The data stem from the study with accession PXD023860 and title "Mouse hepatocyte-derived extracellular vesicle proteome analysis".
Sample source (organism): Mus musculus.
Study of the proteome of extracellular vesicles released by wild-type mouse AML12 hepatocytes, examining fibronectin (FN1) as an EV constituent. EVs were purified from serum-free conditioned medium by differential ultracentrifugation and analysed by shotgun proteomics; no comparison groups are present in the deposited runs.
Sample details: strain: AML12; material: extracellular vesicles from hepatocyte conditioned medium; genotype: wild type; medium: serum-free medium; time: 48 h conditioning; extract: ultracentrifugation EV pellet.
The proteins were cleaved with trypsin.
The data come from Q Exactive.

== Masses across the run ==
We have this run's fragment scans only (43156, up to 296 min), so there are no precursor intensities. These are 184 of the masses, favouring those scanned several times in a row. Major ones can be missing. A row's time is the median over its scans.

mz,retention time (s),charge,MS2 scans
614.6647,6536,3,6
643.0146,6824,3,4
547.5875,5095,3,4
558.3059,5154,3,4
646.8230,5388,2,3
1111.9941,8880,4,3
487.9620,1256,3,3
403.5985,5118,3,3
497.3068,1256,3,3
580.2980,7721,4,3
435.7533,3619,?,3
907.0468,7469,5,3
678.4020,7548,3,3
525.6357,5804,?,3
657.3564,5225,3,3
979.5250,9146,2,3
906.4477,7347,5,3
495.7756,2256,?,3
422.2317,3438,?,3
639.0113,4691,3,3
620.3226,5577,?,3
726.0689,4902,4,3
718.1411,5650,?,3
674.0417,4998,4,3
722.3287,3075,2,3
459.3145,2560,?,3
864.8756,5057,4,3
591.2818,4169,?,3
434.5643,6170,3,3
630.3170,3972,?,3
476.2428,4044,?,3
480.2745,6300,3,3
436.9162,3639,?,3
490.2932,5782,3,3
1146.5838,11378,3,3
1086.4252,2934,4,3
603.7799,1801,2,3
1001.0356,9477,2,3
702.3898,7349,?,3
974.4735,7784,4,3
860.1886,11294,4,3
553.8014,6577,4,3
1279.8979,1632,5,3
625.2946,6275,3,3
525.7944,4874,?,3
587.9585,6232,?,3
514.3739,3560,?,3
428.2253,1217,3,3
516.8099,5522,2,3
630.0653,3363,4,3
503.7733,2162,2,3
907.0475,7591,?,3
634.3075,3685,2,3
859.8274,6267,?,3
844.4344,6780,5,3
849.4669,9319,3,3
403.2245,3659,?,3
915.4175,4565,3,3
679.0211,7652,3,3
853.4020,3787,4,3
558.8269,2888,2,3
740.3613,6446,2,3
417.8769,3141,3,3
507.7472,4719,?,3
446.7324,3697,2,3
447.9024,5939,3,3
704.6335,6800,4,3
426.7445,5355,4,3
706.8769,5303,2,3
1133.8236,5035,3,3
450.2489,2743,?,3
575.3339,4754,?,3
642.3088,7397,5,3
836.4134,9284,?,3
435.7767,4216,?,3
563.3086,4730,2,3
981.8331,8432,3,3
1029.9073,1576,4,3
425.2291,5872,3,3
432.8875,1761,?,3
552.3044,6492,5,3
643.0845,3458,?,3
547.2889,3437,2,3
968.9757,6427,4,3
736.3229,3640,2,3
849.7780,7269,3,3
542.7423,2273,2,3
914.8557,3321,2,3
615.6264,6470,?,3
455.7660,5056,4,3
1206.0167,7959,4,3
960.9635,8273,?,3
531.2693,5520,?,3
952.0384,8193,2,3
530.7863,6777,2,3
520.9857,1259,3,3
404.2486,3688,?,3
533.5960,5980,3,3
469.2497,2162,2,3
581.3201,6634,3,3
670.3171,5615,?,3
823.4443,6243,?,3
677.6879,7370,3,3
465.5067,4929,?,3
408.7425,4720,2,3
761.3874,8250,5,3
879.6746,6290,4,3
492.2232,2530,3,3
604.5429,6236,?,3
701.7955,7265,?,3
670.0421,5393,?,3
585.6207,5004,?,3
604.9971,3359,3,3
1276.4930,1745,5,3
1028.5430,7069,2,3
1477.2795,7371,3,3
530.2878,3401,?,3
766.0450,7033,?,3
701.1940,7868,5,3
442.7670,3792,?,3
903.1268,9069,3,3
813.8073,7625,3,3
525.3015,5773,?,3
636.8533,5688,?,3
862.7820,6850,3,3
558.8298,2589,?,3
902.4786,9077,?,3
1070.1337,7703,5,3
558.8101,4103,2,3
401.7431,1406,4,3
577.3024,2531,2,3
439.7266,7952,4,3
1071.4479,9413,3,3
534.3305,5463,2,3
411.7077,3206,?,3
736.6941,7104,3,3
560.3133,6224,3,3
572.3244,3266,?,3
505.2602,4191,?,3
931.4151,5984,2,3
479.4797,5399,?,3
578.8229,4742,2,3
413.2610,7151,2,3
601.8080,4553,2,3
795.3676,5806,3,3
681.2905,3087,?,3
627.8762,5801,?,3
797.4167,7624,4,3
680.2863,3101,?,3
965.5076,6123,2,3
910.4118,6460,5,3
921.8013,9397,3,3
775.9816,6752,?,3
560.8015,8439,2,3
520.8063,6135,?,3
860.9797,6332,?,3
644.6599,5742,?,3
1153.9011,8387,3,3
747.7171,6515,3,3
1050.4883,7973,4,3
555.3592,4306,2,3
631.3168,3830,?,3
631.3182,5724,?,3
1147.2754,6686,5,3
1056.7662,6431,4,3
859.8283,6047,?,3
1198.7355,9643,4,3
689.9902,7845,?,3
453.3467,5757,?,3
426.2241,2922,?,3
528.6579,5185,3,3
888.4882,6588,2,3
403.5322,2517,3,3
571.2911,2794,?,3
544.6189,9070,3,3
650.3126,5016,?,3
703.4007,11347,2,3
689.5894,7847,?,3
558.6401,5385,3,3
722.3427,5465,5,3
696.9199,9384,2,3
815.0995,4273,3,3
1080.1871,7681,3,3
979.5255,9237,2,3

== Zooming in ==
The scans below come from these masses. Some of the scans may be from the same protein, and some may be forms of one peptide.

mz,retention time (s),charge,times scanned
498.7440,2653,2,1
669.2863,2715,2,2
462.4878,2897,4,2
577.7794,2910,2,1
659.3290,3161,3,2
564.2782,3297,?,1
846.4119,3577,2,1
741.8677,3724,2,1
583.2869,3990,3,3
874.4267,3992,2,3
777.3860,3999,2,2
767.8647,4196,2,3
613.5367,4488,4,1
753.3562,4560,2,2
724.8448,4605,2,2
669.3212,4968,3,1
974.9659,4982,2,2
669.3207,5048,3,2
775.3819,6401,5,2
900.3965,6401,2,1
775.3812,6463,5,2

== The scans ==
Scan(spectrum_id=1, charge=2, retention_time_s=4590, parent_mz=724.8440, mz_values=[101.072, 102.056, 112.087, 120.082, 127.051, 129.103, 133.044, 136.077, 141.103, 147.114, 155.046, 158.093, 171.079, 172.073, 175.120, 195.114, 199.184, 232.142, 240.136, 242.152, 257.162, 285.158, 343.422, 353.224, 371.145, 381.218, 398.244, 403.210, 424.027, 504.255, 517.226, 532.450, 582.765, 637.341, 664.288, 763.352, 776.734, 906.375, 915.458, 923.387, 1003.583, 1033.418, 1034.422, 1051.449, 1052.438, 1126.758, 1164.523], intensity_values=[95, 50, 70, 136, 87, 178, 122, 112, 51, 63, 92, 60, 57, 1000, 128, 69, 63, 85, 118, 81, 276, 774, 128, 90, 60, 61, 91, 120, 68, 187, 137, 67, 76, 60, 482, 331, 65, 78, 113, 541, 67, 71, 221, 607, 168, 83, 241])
Assignment: GNLLQC(cam)VC(cam)TGNGR
Chance of being right: 99%
Explained peaks: 101.072 immonium Q; 112.087 immonium R-NH3; 133.044 immonium C(cam); 155.046 b2-NH3; 158.093 y1-NH3; 172.073 b2; 175.120 y1; 232.142 y2; 242.152 int LQ; 257.162 a3; 285.158 b3; 381.218 b4-NH3; 398.244 b4; 403.210 y4; 504.255 y5; 517.226 y9-H2O 2+; 582.765 y10 2+; 664.288 y6; 763.352 y7; 923.387 y8; 1034.422 y9-NH3; 1051.449 y9; 1164.523 y10

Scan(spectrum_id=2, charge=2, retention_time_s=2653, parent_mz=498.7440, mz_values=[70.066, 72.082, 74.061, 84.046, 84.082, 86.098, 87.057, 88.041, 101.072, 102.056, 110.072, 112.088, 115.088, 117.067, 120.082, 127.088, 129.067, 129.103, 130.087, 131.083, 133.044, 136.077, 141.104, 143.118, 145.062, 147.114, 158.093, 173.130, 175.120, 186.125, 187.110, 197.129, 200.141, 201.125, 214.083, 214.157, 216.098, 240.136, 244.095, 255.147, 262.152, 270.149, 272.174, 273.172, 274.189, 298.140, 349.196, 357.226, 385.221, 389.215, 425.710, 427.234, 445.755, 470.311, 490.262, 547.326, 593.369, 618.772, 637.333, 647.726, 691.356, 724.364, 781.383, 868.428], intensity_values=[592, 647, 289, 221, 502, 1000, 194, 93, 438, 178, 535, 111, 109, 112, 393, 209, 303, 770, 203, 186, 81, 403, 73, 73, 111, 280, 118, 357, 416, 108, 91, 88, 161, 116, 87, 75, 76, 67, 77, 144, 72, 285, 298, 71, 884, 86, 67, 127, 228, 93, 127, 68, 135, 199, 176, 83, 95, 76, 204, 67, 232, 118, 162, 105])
Assignment: AGSGSFTDVR
Chance of being right: 99%
Explained peaks: 72.082 immonium V; 74.061 immonium T; 88.041 immonium D; 101.072 a2; 112.088 immonium R-NH3; 120.082 immonium F; 129.067 b2; 158.093 y1-NH3; 175.120 y1; 216.098 b3; 274.189 y2; 389.215 y3; 425.710 y8-H2O 2+; 490.262 y4; 637.333 y5; 724.364 y6; 781.383 y7; 868.428 y8

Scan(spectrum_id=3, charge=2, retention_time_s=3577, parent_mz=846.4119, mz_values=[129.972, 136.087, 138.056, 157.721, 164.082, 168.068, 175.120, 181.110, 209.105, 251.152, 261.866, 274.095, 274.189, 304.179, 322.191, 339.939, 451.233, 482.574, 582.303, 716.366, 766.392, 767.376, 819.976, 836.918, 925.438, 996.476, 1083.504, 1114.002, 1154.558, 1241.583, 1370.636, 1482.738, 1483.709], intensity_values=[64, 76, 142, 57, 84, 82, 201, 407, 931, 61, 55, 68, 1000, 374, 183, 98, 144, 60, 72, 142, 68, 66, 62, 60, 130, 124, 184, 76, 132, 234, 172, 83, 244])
Assignment: HALQ(deam)SASAGSGSFTDVR
Chance of being right: 99%
Explained peaks: 175.120 y1; 181.110 a2; 209.105 b2; 274.189 y2; 304.179 b3-H2O; 322.191 b3; 451.233 b4; 767.376 b8; 925.438 y9; 996.476 y10; 1083.504 y11; 1154.558 y12; 1241.583 y13; 1370.636 y14; 1483.709 y15

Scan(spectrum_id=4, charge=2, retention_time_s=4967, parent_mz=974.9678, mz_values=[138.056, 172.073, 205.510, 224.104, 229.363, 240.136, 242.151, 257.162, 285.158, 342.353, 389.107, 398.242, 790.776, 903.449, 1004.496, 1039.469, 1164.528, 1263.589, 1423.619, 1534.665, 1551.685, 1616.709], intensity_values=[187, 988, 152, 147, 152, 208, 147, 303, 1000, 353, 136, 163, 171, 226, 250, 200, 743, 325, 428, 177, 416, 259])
Against scan 1, this peptide measures about 500.25 Da heavier. The peaks in common include that scan's b2, b3 and b4. Shifted by that mass: scan 1's y4 to 903.449 (y8 here), y5 to 1004.496 (y9 here), y6 to 1164.528 (y10 here), y7 to 1263.589 (y11 here), y8 to 1423.619 (y12 here).
Assignment: GNLLQC(cam)VC(cam)TGNGRGEWK
Chance of being right: 99%
Explained peaks: 172.073 b2; 242.151 int LQ; 257.162 a3; 285.158 b3; 398.242 b4; 903.449 y8; 1004.496 y9; 1164.528 y10; 1263.589 y11; 1423.619 y12; 1534.665 y13-NH3; 1551.685 y13

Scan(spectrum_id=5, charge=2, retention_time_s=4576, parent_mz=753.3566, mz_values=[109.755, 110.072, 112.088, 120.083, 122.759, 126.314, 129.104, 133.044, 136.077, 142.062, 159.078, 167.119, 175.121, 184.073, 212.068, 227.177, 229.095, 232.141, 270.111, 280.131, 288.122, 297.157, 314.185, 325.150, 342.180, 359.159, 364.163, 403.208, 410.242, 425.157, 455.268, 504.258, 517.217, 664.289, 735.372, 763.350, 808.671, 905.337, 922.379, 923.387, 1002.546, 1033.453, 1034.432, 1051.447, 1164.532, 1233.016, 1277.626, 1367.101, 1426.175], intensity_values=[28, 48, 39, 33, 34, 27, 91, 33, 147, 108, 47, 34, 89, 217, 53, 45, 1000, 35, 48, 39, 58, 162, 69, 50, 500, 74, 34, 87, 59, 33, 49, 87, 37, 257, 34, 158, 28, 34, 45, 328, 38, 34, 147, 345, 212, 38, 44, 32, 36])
Against scan 1, this peptide measures about 57.03 Da heavier. Recurring here: that scan's y2, y4, y5, y6, y7, y8, y9 and y10. Shifted by that mass: that scan's b2 to 229.095, b3 to 342.180, b4 to 455.268.
Assignment: (cam)-GNLLQC(cam)VC(cam)TGNGR
Chance of being right: 70%
Explained peaks: 112.088 immonium R-NH3; 133.044 immonium C(cam); 159.078 int TG; 175.121 y1; 212.068 b2-NH3; 227.177 int LL; 229.095 b2; 232.141 y2; 314.185 a3; 325.150 b3-NH3; 342.180 b3; 403.208 y4; 455.268 b4; 504.258 y5; 517.217 y9-H2O 2+; 664.289 y6; 763.350 y7; 923.387 y8; 1034.432 y9-NH3; 1051.447 y9; 1164.532 y10; 1277.626 y11

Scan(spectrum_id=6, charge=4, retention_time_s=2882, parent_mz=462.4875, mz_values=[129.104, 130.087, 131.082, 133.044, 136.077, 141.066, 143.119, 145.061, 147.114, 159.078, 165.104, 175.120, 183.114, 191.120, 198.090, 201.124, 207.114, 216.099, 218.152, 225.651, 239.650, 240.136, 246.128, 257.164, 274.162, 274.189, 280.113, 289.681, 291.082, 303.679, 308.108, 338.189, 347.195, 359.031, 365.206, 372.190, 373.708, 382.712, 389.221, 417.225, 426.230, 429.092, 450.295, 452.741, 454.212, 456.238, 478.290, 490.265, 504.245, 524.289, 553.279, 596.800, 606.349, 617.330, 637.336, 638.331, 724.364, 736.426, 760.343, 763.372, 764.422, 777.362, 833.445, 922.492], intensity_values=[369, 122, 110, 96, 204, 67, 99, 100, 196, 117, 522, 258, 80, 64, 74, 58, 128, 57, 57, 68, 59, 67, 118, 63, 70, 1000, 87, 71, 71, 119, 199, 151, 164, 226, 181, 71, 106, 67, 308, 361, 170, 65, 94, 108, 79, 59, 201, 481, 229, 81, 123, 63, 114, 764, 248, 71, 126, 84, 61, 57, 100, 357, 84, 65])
Compared with scan 2, the neutral mass is about 850.45 Da heavier. The peaks in common include scan 2's y1, y2, y3, y4, y5 and y6.
Assignment: RHALQSASAGSGSFTDVR
Chance of being right: 99%
Explained peaks: 131.082 int SA-CO; 141.066 int SA-H2O; 145.061 int GS; 159.078 int SA; 175.120 y1; 198.090 int QS-H2O; 216.099 int QS; 239.650 b4 2+; 257.164 y2-NH3; 274.189 y2; 303.679 b5 2+; 338.189 b6-H2O 2+; 347.195 b6 2+; 365.206 b3; 372.190 y3-NH3; 373.708 b7-H2O 2+; 382.712 b7 2+; 389.221 y3; 417.225 b8-H2O 2+; 426.230 b8 2+; 450.295 a4; 452.741 b9-H2O 2+; 478.290 b4; 490.265 y4; 553.279 b12-H2O 2+; 596.800 b13-H2O 2+; 606.349 b5; 637.336 y5; 724.364 y6; 736.426 a7; 763.372 y7-H2O; 764.422 b7; 833.445 b8-H2O; 922.492 b9

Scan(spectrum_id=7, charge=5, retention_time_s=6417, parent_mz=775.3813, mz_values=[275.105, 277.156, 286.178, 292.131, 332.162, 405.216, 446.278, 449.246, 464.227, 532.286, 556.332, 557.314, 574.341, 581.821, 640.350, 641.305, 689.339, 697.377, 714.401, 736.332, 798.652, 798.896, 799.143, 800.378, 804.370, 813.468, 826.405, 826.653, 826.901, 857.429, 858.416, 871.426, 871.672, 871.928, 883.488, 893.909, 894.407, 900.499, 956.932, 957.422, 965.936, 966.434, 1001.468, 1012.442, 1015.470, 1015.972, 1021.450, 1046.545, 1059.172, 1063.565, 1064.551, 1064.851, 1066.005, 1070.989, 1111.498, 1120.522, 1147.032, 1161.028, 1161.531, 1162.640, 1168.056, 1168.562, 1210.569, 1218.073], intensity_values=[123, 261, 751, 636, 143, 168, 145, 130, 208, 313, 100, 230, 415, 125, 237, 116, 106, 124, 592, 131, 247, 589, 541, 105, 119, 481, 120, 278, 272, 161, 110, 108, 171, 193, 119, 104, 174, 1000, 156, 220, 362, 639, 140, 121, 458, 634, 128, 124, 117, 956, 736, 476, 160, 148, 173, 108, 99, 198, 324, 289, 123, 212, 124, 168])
Assignment: TAIYQPQTH(cam)PQPAPYGHC(cam)VTDSGVVYSVGMQWLK
Chance of being right: 15%
Competing matches: TAIYQPQTHPQPAPYGH(cam)C(cam)VTDSGVVYSVGMQWLK [15%]
Same sequence; the site is what is uncertain.
Explained peaks (top candidate): 286.178 b3; 446.278 y3; 449.246 b4; 556.332 y4-H2O; 557.314 y4-NH3; 574.341 y4; 689.339 y18 3+; 826.405 y15-H2O 2+; 826.901 y15-NH3 2+; 1210.569 b21 2+

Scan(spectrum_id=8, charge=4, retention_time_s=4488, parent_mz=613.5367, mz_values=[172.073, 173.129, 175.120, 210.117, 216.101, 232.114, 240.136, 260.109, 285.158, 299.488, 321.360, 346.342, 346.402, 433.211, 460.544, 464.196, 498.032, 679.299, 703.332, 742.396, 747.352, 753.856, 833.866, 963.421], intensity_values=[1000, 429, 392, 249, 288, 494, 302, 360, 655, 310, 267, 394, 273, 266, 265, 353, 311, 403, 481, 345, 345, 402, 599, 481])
Assignment: GNLLQC(cam)VC(cam)TGNGRGEWK(cam)C(cam)ER
Chance of being right: 30%
Competing matches: GNLLQC(cam)VC(cam)TGNGRGE(cam)WKC(cam)ER [10%]
Same sequence; the site is what is uncertain.
Explained peaks (top candidate): 172.073 b2; 175.120 y1; 232.114 int C(cam)V-CO; 260.109 int C(cam)V; 285.158 b3; 464.196 y3; 703.332 y11 2+; 753.856 y12 2+; 833.866 y13 2+; 963.421 y15 2+

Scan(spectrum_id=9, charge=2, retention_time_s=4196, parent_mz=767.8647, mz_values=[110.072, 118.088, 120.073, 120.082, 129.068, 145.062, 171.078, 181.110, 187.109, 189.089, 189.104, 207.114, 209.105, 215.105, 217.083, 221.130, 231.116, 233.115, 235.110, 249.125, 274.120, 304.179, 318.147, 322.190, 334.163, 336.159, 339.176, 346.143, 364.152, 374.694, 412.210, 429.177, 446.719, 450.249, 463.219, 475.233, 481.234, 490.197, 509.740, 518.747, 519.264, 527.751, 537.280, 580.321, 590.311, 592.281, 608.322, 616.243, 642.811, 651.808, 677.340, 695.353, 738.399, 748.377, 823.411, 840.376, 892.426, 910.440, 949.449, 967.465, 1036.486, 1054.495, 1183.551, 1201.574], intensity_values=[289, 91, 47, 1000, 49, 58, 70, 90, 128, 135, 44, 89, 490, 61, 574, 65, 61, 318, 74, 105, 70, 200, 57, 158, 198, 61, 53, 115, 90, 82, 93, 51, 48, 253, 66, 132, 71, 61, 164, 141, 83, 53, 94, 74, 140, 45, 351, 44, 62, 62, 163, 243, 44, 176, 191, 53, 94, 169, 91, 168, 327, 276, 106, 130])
Assignment: HALQSASAGSGSFTDV
Chance of being right: 99%
Explained peaks: 110.072 immonium H; 118.088 y1; 120.082 immonium F; 129.068 int AG; 145.062 int GS; 181.110 a2; 189.089 int TD-CO; 207.114 int SF-CO; 209.105 b2; 215.105 y2-H2O; 217.083 int TD; 221.130 int FT-CO; 231.116 int FT-H2O; 233.115 y2; 235.110 int SF; 249.125 int FT; 304.179 b3-H2O; 318.147 int SFT-H2O; 322.190 b3; 334.163 y3; 336.159 int SFT; 346.143 int FTD-H2O; 364.152 int FTD; 374.694 b8-H2O 2+; 412.210 b9 2+; 446.719 b10-H2O 2+; 450.249 b4; 463.219 y4-H2O; 475.233 b11-H2O 2+; 481.234 y4; 518.747 b12-H2O 2+; 519.264 b5-H2O; 527.751 b12 2+; 537.280 b5; 580.321 a6; 590.311 b6-H2O; 592.281 b13-H2O 2+; 608.322 b6; 642.811 b14-H2O 2+; 651.808 b14 2+; 677.340 b7-H2O; 695.353 b7; 748.377 b8-H2O; 823.411 b9; 840.376 y9; 892.426 b10-H2O; 910.440 b10; 949.449 b11-H2O; 967.465 b11; 1036.486 b12-H2O; 1054.495 b12; 1183.551 b13-H2O; 1201.574 b13

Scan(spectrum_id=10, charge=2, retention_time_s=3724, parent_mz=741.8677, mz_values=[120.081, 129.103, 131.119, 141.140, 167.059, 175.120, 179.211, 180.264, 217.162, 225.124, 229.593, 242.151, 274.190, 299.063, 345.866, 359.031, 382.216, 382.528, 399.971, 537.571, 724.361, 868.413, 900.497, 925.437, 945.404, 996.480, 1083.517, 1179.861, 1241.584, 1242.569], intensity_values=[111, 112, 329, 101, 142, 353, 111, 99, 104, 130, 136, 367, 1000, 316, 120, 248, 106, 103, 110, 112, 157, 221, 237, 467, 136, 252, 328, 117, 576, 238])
Relative to scan 6, the neutral mass is about 364.20 Da lighter. The peaks in common include that scan's y1, y2 and y6. Shifted by that mass: that scan's b5 to 242.151 (b2 here).
Assignment: LQSASAGSGSFTDVR
Chance of being right: 99%
Explained peaks: 120.081 immonium F; 175.120 y1; 225.124 b2-NH3; 242.151 b2; 274.190 y2; 382.216 b4-H2O; 724.361 y6; 868.413 y8; 925.437 y9; 996.480 y10; 1083.517 y11; 1241.584 y13

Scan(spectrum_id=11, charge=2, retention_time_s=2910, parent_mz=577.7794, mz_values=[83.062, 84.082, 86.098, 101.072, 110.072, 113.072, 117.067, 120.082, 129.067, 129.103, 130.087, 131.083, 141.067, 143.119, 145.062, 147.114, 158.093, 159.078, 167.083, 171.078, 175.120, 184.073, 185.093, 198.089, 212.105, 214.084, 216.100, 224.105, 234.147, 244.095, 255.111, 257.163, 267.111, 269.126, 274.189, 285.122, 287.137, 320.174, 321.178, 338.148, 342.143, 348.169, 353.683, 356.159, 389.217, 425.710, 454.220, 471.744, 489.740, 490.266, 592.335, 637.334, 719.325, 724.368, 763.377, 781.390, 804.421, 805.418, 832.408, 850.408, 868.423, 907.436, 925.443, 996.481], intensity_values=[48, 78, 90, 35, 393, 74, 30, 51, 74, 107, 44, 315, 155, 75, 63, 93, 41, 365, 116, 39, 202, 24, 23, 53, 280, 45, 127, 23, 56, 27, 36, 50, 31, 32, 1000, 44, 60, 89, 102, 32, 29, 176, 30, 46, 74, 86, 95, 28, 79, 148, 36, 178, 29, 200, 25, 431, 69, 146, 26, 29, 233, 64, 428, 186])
Relative to scan 2, this peptide measures about 158.07 Da heavier. Recurring here: scan 2's y1, y2, y3, y4, y5, y6, y7 and y8. Shifted by that mass: scan 2's b2 to 287.137 (b4 here).
Assignment: ASAGSGSFTDVR
Chance of being right: 99%
Explained peaks: 101.072 int AG-CO; 117.067 int GS-CO; 120.082 immonium F; 129.067 int AG; 131.083 a2; 141.067 b2-H2O; 145.062 int GS; 158.093 y1-NH3; 159.078 b2; 175.120 y1; 198.089 int SAG-H2O; 212.105 b3-H2O; 216.100 int SAG; 257.163 y2-NH3; 269.126 b4-H2O; 274.189 y2; 287.137 b4; 353.683 y6-H2O 2+; 356.159 b5-H2O; 389.217 y3; 425.710 y8-H2O 2+; 454.220 y9-H2O 2+; 489.740 y10-H2O 2+; 490.266 y4; 637.334 y5; 724.368 y6; 763.377 y7-H2O; 781.390 y7; 850.408 y8-H2O; 868.423 y8; 907.436 y9-H2O; 925.443 y9; 996.481 y10

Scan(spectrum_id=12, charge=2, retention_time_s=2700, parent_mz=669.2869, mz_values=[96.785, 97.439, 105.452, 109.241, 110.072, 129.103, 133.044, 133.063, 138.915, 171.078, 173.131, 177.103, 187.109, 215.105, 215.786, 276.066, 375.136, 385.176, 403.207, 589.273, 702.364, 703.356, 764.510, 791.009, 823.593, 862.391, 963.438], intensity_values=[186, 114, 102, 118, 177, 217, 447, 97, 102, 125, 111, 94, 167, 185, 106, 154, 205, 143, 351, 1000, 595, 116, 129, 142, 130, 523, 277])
Assignment: VDC(cam)TC(cam)LGEGNGR
Chance of being right: 99%
Explained peaks: 133.044 immonium C(cam); 187.109 a2; 215.105 b2; 276.066 int DC(cam); 375.136 b3; 403.207 y4; 589.273 y6; 702.364 y7; 862.391 y8; 963.438 y9

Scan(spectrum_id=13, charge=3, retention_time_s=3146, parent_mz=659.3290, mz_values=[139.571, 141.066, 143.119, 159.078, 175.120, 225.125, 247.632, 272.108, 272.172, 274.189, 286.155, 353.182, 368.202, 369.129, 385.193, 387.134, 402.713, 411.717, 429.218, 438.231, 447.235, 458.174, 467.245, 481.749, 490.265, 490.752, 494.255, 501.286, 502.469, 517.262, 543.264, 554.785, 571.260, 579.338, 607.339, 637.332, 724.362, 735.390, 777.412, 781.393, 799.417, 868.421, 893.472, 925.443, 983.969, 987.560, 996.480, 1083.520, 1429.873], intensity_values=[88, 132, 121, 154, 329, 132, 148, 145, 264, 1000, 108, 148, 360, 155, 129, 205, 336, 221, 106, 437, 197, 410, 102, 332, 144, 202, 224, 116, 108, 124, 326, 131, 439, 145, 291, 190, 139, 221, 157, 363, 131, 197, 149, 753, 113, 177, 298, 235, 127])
Against scan 6, the neutral mass is about 129.04 Da heavier. The peaks in common include scan 6's y1, y2, y4, y5 and y6. Moved by the same mass, divided by the ion's charge: that scan's b3 to 494.255 (b4 here), b4 to 607.339 (b5 here), b5 to 735.390 (b6 here), b5 2+ to 368.202 (b6 2+ here), b6 2+ to 411.717 (b7 2+ here).
Assignment: ERHALQSASAGSGSFTDVR
Chance of being right: 99%
Explained peaks: 141.066 int SA-H2O; 159.078 int SA; 175.120 y1; 247.632 b4 2+; 274.189 y2; 286.155 b2; 368.202 b6 2+; 402.713 b7-H2O 2+; 411.717 b7 2+; 438.231 b8-H2O 2+; 447.235 b8 2+; 481.749 b9-H2O 2+; 490.265 y4; 490.752 b9 2+; 494.255 b4; 517.262 b10-H2O 2+; 554.785 b11 2+; 579.338 a5; 607.339 b5; 637.332 y5; 724.362 y6; 735.390 b6; 781.393 y7; 868.421 y8; 893.472 b8; 925.443 y9; 996.480 y10; 1083.520 y11

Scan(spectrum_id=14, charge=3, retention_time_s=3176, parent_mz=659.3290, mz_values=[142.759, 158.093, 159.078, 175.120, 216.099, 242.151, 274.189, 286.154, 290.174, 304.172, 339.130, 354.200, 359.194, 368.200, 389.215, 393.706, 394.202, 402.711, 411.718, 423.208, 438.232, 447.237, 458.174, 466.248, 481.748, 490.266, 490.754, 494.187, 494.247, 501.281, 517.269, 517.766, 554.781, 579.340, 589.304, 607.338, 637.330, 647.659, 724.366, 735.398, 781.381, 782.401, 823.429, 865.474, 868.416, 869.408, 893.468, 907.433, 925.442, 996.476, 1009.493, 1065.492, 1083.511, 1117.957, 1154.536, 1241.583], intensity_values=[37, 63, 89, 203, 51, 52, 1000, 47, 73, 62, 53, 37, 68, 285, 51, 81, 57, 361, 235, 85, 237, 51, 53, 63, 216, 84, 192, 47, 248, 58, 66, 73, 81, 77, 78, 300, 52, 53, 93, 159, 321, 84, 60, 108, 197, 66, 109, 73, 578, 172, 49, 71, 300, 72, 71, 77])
The same precursor as scan 13. The peaks in common include scan 13's y4, y5, y6, y7, y8, y9, y10 and y11.
Assignment: ERHALQSASAGSGSFTDVR
Chance of being right: 99%
Explained peaks: 158.093 y1-NH3; 159.078 int SA; 175.120 y1; 216.099 int QS; 242.151 int LQ; 274.189 y2; 286.154 b2; 304.172 b5 2+; 359.194 b6-H2O 2+; 368.200 b6 2+; 389.215 y3; 402.711 b7-H2O 2+; 411.718 b7 2+; 423.208 b3; 438.232 b8-H2O 2+; 447.237 b8 2+; 481.748 b9-H2O 2+; 490.266 y4; 490.754 b9 2+; 494.247 b4; 517.269 b10-H2O 2+; 517.766 b10-NH3 2+; 554.781 b11 2+; 579.340 a5; 607.338 b5; 637.330 y5; 724.366 y6; 735.398 b6; 781.381 y7; 865.474 a8; 868.416 y8; 893.468 b8; 907.433 y9-H2O; 925.442 y9; 996.476 y10; 1065.492 y11-H2O; 1083.511 y11; 1154.536 y12; 1241.583 y13

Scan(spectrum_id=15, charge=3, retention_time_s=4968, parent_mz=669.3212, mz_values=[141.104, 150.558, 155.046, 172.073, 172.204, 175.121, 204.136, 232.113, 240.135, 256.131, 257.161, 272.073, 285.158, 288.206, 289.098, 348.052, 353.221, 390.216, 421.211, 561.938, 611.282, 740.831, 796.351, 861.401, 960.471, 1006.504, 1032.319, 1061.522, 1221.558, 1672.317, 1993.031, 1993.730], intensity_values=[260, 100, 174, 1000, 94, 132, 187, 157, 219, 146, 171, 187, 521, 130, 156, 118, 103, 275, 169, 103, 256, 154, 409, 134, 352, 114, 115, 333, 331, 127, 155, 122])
Assignment: not identified

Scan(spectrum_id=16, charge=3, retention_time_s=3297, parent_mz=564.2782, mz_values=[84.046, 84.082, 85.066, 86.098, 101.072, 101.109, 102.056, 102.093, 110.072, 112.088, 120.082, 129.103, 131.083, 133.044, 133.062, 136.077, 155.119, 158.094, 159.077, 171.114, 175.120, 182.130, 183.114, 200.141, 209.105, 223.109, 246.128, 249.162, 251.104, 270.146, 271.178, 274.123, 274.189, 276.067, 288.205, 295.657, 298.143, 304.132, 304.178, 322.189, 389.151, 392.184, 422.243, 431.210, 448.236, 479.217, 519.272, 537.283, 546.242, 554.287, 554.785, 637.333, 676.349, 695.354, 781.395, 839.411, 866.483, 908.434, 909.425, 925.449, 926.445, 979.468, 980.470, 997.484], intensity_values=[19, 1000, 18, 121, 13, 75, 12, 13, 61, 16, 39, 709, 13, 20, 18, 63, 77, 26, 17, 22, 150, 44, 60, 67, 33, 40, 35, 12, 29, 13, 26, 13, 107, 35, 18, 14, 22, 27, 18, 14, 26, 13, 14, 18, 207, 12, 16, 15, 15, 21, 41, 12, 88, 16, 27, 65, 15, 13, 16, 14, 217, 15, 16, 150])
Compared with scan 3, the neutral mass is about 1.00 Da lighter. The peaks in common include scan 3's b2, b3, y1, y2 and y9.
Assignment: HALQSASAGSGSFTDVR
Chance of being right: 99%
Explained peaks: 84.046 immonium Q-NH3; 86.098 immonium L/I; 101.072 immonium Q; 110.072 immonium H; 112.088 immonium R-NH3; 120.082 immonium F; 158.094 y1-NH3; 175.120 y1; 209.105 b2; 274.189 y2; 295.657 b6-H2O 2+; 304.178 b3-H2O; 322.189 b3; 519.272 b5-H2O; 537.283 b5; 637.333 y5; 695.354 b7; 781.395 y7; 925.449 y9; 979.468 y10-NH3; 980.470 y10-NH3 M+1

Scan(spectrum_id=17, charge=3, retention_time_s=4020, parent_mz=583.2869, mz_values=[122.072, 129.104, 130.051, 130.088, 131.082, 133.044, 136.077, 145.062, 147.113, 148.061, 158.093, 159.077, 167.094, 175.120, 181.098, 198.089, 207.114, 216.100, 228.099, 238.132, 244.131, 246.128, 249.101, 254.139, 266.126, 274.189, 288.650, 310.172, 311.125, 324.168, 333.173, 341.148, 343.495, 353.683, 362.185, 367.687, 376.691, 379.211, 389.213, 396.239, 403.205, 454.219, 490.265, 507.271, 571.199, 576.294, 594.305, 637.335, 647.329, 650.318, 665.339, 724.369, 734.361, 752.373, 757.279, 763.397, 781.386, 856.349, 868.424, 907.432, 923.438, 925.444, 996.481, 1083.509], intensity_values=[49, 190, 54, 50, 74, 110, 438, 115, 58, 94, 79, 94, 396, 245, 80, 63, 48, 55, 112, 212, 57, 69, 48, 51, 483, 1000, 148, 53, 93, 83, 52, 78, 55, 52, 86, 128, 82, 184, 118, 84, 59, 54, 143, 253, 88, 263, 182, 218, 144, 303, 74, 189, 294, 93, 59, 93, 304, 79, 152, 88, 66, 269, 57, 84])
Relative to scan 16, this peptide measures about 57.03 Da heavier. The peaks in common include scan 16's y1, y2, y5, y7 and y9. Shifted by that mass: that scan's b2 to 266.126, b3 to 379.211, b5 to 594.305, b7 to 752.373.
Assignment: (cam)-HALQSASAGSGSFTDVR
Chance of being right: 55%
Competing matches: H(cam)ALQSASAGSGSFTDVR [15%]
Same sequence; the site is what is uncertain.
Explained peaks (top candidate): 131.082 int SA-CO; 145.062 int GS; 158.093 y1-NH3; 159.077 int SA; 167.094 a1; 175.120 y1; 198.089 int QS-H2O; 216.100 int QS; 238.132 a2; 254.139 b4 2+; 266.126 b2; 274.189 y2; 288.650 b5-H2O 2+; 324.168 b6-H2O 2+; 333.173 b6 2+; 353.683 y6-H2O 2+; 367.687 b7-H2O 2+; 376.691 b7 2+; 379.211 b3; 389.213 y3; 403.205 b8-H2O 2+; 454.219 y9-H2O 2+; 490.265 y4; 507.271 b4; 576.294 b5-H2O; 594.305 b5; 637.335 y5; 647.329 b6-H2O; 665.339 b6; 724.369 y6; 734.361 b7-H2O; 752.373 b7; 781.386 y7; 868.424 y8; 907.432 y9-H2O; 925.444 y9; 996.481 y10; 1083.509 y11

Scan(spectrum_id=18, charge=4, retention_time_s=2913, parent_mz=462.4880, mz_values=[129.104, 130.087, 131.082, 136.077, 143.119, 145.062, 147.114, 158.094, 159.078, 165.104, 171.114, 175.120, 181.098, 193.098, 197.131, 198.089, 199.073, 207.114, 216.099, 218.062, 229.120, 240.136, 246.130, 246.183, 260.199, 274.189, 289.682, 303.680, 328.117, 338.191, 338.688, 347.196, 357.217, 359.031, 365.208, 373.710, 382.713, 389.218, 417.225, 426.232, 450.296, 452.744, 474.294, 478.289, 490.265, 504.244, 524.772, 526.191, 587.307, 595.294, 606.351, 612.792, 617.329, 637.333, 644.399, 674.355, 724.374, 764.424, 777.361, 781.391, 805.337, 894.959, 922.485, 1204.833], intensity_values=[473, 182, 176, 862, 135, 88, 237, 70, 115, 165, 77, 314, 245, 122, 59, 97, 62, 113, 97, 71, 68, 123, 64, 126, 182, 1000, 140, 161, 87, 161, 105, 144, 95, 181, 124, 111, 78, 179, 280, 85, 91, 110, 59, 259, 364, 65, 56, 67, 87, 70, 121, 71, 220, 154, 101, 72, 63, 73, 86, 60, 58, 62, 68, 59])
Same precursor as scan 6. The peaks in common include scan 6's b8 2+, b9, y1, y2, y3, y4, y5 and y6.
Assignment: RHALQSASAGSGSFTDVR
Chance of being right: 99%
Explained peaks: 131.082 int SA-CO; 145.062 int GS; 158.094 y1-NH3; 159.078 int SA; 175.120 y1; 198.089 int QS-H2O; 216.099 int QS; 274.189 y2; 303.680 b5 2+; 338.191 b6-H2O 2+; 347.196 b6 2+; 365.208 b3; 373.710 b7-H2O 2+; 382.713 b7 2+; 389.218 y3; 417.225 b8-H2O 2+; 426.232 b8 2+; 450.296 a4; 452.744 b9-H2O 2+; 478.289 b4; 490.265 y4; 524.772 b11-H2O 2+; 606.351 b5; 637.333 y5; 724.374 y6; 764.424 b7; 781.391 y7; 922.485 b9

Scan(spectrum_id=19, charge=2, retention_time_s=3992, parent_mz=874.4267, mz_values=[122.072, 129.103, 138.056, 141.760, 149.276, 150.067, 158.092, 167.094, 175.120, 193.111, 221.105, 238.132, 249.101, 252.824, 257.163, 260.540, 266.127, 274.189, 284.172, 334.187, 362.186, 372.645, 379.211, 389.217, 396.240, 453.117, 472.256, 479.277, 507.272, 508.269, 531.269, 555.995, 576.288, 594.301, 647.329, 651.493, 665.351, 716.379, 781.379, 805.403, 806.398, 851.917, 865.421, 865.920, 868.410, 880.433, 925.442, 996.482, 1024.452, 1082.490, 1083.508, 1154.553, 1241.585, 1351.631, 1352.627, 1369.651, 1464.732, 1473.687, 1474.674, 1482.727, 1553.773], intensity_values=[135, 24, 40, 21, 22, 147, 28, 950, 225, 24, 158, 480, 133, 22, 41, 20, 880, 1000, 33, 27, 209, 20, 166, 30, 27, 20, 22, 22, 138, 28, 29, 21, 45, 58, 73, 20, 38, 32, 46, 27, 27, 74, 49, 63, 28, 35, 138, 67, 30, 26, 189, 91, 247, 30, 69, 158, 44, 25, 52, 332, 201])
Against scan 16, the neutral mass is about 57.03 Da heavier. Recurring here: that scan's y1, y2 and y9. Shifted by that mass: scan 16's b2 to 266.127, b3 to 379.211, b5 to 594.301.
Assignment: (cam)-HALQSASAGSGSFTDVR
Chance of being right: 60%
Competing matches: H(cam)ALQSASAGSGSFTDVR [30%]
Same sequence; the site is what is uncertain.
Explained peaks (top candidate): 158.092 y1-NH3; 167.094 a1; 175.120 y1; 238.132 a2; 257.163 y2-NH3; 266.127 b2; 274.189 y2; 379.211 b3; 389.217 y3; 472.256 y4-H2O; 479.277 a4; 507.272 b4; 576.288 b5-H2O; 594.301 b5; 647.329 b6-H2O; 805.403 b8-H2O; 865.421 parent-H2O 2+; 865.920 parent-NH3 2+; 880.433 b9; 925.442 y9; 996.482 y10; 1083.508 y11; 1154.553 y12; 1241.585 y13; 1351.631 y14-H2O; 1352.627 y14-NH3; 1369.651 y14; 1474.674 b15; 1482.727 y15; 1553.773 y16

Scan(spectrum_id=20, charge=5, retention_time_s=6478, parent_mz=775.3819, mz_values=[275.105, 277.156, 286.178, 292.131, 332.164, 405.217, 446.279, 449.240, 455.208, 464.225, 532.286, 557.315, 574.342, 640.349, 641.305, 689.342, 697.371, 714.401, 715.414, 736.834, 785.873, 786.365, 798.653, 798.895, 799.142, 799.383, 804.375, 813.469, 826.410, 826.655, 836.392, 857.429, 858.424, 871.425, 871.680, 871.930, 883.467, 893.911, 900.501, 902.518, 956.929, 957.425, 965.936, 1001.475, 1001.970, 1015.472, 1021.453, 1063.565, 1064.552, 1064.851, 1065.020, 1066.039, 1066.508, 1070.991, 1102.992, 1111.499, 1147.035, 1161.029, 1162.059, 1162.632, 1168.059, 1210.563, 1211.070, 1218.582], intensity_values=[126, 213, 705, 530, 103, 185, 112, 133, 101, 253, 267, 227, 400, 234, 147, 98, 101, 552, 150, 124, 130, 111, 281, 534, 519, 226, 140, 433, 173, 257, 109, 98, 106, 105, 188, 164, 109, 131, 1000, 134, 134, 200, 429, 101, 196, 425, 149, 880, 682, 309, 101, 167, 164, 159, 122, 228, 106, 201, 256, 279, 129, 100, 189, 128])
Assignment: TAIYQPQTH(cam)PQPAPYGHC(cam)VTDSGVVYSVGMQWLK
Chance of being right: 15%
Competing matches: TAIYQPQTHPQPAPYGH(cam)C(cam)VTDSGVVYSVGMQWLK [15%]
Same sequence; the site is what is uncertain.
Explained peaks (top candidate): 286.178 b3; 446.279 y3; 449.240 b4; 557.315 y4-NH3; 574.342 y4; 689.342 y18 3+; 826.410 y15-H2O 2+; 836.392 b22 3+; 1210.563 b21 2+; 1211.070 b21 2+ M+1; 1218.582 y22-H2O 2+

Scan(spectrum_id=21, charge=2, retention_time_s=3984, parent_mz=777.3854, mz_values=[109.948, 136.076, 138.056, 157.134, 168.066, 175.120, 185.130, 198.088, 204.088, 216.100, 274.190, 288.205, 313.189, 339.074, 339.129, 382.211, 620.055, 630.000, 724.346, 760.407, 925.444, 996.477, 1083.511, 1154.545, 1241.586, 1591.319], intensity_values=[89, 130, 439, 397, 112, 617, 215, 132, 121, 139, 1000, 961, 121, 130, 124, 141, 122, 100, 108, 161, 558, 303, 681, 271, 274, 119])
Compared with scan 10, this peptide measures about 71.04 Da heavier. The peaks in common include that scan's y1, y2, y9, y10, y11 and y13. Moved by the same mass: that scan's b2 to 313.189 (b3 here).
Assignment: ALQSASAGSGSFTDVR
Chance of being right: 99%
Explained peaks: 157.134 a2; 175.120 y1; 185.130 b2; 198.088 int QS-H2O; 216.100 int QS; 274.190 y2; 313.189 b3; 382.211 b4-H2O; 925.444 y9; 996.477 y10; 1083.511 y11; 1154.545 y12; 1241.586 y13

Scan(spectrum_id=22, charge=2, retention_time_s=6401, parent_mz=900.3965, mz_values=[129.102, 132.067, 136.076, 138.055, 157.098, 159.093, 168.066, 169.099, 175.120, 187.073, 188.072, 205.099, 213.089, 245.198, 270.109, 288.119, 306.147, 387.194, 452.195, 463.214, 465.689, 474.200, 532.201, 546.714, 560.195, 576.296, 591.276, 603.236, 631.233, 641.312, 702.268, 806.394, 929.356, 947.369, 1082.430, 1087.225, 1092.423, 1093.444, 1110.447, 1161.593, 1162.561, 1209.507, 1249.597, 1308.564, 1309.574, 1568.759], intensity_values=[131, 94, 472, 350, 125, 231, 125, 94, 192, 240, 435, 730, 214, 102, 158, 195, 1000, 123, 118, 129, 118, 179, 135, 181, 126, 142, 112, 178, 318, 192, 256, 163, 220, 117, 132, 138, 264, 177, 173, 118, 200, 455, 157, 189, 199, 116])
Assignment: C(cam)FDHAAGTSYVVGETW
Chance of being right: 99%
Explained peaks: 129.102 int VG-CO; 136.076 immonium Y; 157.098 int VG; 159.093 immonium W; 187.073 int GE; 205.099 y1; 270.109 int GET-H2O; 288.119 int GET; 306.147 y2; 474.200 y4-H2O; 532.201 a4; 546.714 b10-H2O 2+; 560.195 b4; 591.276 y5; 603.236 a5; 631.233 b5; 702.268 b6; 929.356 b9-H2O; 947.369 b9; 1092.423 b10-H2O; 1110.447 b10; 1209.507 b11; 1308.564 b12; 1309.574 b12 M+1

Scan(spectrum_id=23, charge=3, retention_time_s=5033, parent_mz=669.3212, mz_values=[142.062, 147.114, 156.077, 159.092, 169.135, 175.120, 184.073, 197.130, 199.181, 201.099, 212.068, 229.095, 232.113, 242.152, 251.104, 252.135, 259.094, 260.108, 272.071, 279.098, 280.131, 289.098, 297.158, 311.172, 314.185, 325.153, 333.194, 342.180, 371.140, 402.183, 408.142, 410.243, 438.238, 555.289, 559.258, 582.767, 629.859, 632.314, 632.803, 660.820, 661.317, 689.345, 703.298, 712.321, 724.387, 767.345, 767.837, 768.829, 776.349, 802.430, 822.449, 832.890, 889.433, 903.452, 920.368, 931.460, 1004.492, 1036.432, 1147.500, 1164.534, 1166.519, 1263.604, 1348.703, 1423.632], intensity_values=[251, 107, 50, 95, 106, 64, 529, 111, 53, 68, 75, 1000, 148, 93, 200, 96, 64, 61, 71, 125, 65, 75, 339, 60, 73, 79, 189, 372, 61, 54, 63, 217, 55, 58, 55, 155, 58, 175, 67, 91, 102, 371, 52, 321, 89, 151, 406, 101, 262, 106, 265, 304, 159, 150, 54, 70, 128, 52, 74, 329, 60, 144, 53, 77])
Against scan 4, this peptide measures about 57.02 Da heavier. Shared peaks include scan 4's y8, y9, y10, y11 and y12. Shifted by that mass: that scan's b2 to 229.095, b3 to 342.180.
Assignment: (cam)-GNLLQC(cam)VC(cam)TGNGRGEWK
Chance of being right: 55%
Explained peaks: 147.114 y1; 159.092 immonium W; 201.099 a2; 212.068 b2-NH3; 229.095 b2; 232.113 int C(cam)V-CO; 242.152 int LQ; 260.108 int C(cam)V; 289.098 int QC(cam); 314.185 a3; 325.153 b3-NH3; 333.194 y2; 342.180 b3; 402.183 int LQC(cam); 438.238 b4-NH3; 582.767 y10 2+; 712.321 y12 2+; 767.345 y13-H2O 2+; 767.837 y13-NH3 2+; 776.349 y13 2+; 832.890 y14 2+; 889.433 y15 2+; 903.452 y8; 1004.492 y9; 1147.500 y10-NH3; 1164.534 y10; 1263.604 y11; 1423.632 y12

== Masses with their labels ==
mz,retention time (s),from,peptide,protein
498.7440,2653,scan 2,AGSGSFTDVR,Fn1
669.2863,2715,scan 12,VDC(cam)TC(cam)LGEGNGR,Fn1
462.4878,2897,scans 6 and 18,RHALQSASAGSGSFTDVR,Fn1
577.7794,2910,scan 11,ASAGSGSFTDVR,Fn1
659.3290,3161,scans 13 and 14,ERHALQSASAGSGSFTDVR,Fn1
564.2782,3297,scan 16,HALQSASAGSGSFTDVR,Fn1
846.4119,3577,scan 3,HALQ(deam)SASAGSGSFTDVR,Fn1
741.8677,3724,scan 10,LQSASAGSGSFTDVR,Fn1
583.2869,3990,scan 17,(cam)-HALQSASAGSGSFTDVR (uncertain),"Fn1, if the peptide is right"
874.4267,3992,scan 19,(cam)-HALQSASAGSGSFTDVR (site uncertain),Fn1
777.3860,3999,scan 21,ALQSASAGSGSFTDVR,Fn1
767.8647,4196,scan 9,HALQSASAGSGSFTDV,Fn1
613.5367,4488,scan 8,GNLLQC(cam)VC(cam)TGNGRGEWK(cam)C(cam)ER (only a guess),"Fn1, if the peptide is right"
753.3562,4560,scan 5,(cam)-GNLLQC(cam)VC(cam)TGNGR (uncertain),"Fn1, if the peptide is right"
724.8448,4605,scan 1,GNLLQC(cam)VC(cam)TGNGR,Fn1
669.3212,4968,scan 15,unassigned,-
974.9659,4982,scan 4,GNLLQC(cam)VC(cam)TGNGRGEWK,Fn1
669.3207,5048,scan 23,(cam)-GNLLQC(cam)VC(cam)TGNGRGEWK (uncertain),"Fn1, if the peptide is right"
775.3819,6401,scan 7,TAIYQPQTH(cam)PQPAPYGHC(cam)VTDSGVVYSVGMQWLK (only a guess),"Fn1, if the peptide is right"
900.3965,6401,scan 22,C(cam)FDHAAGTSYVVGETW,Fn1
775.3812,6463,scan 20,TAIYQPQTH(cam)PQPAPYGHC(cam)VTDSGVVYSVGMQWLK (only a guess),"Fn1, if the peptide is right"

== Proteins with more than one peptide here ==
- Scans 1, 2, 3, 4, 6, 9, 10, 11, 12, 13, 14, 16, 18, 19, 21 and 22: 12 peptides of Fibronectin (Fn1, P11276). These scans cover residues 187-202, 212-223, 254-270 and 272-290 of its 2477 residues. Scans 5, 7, 8, 17, 20 and 23 may belong here too.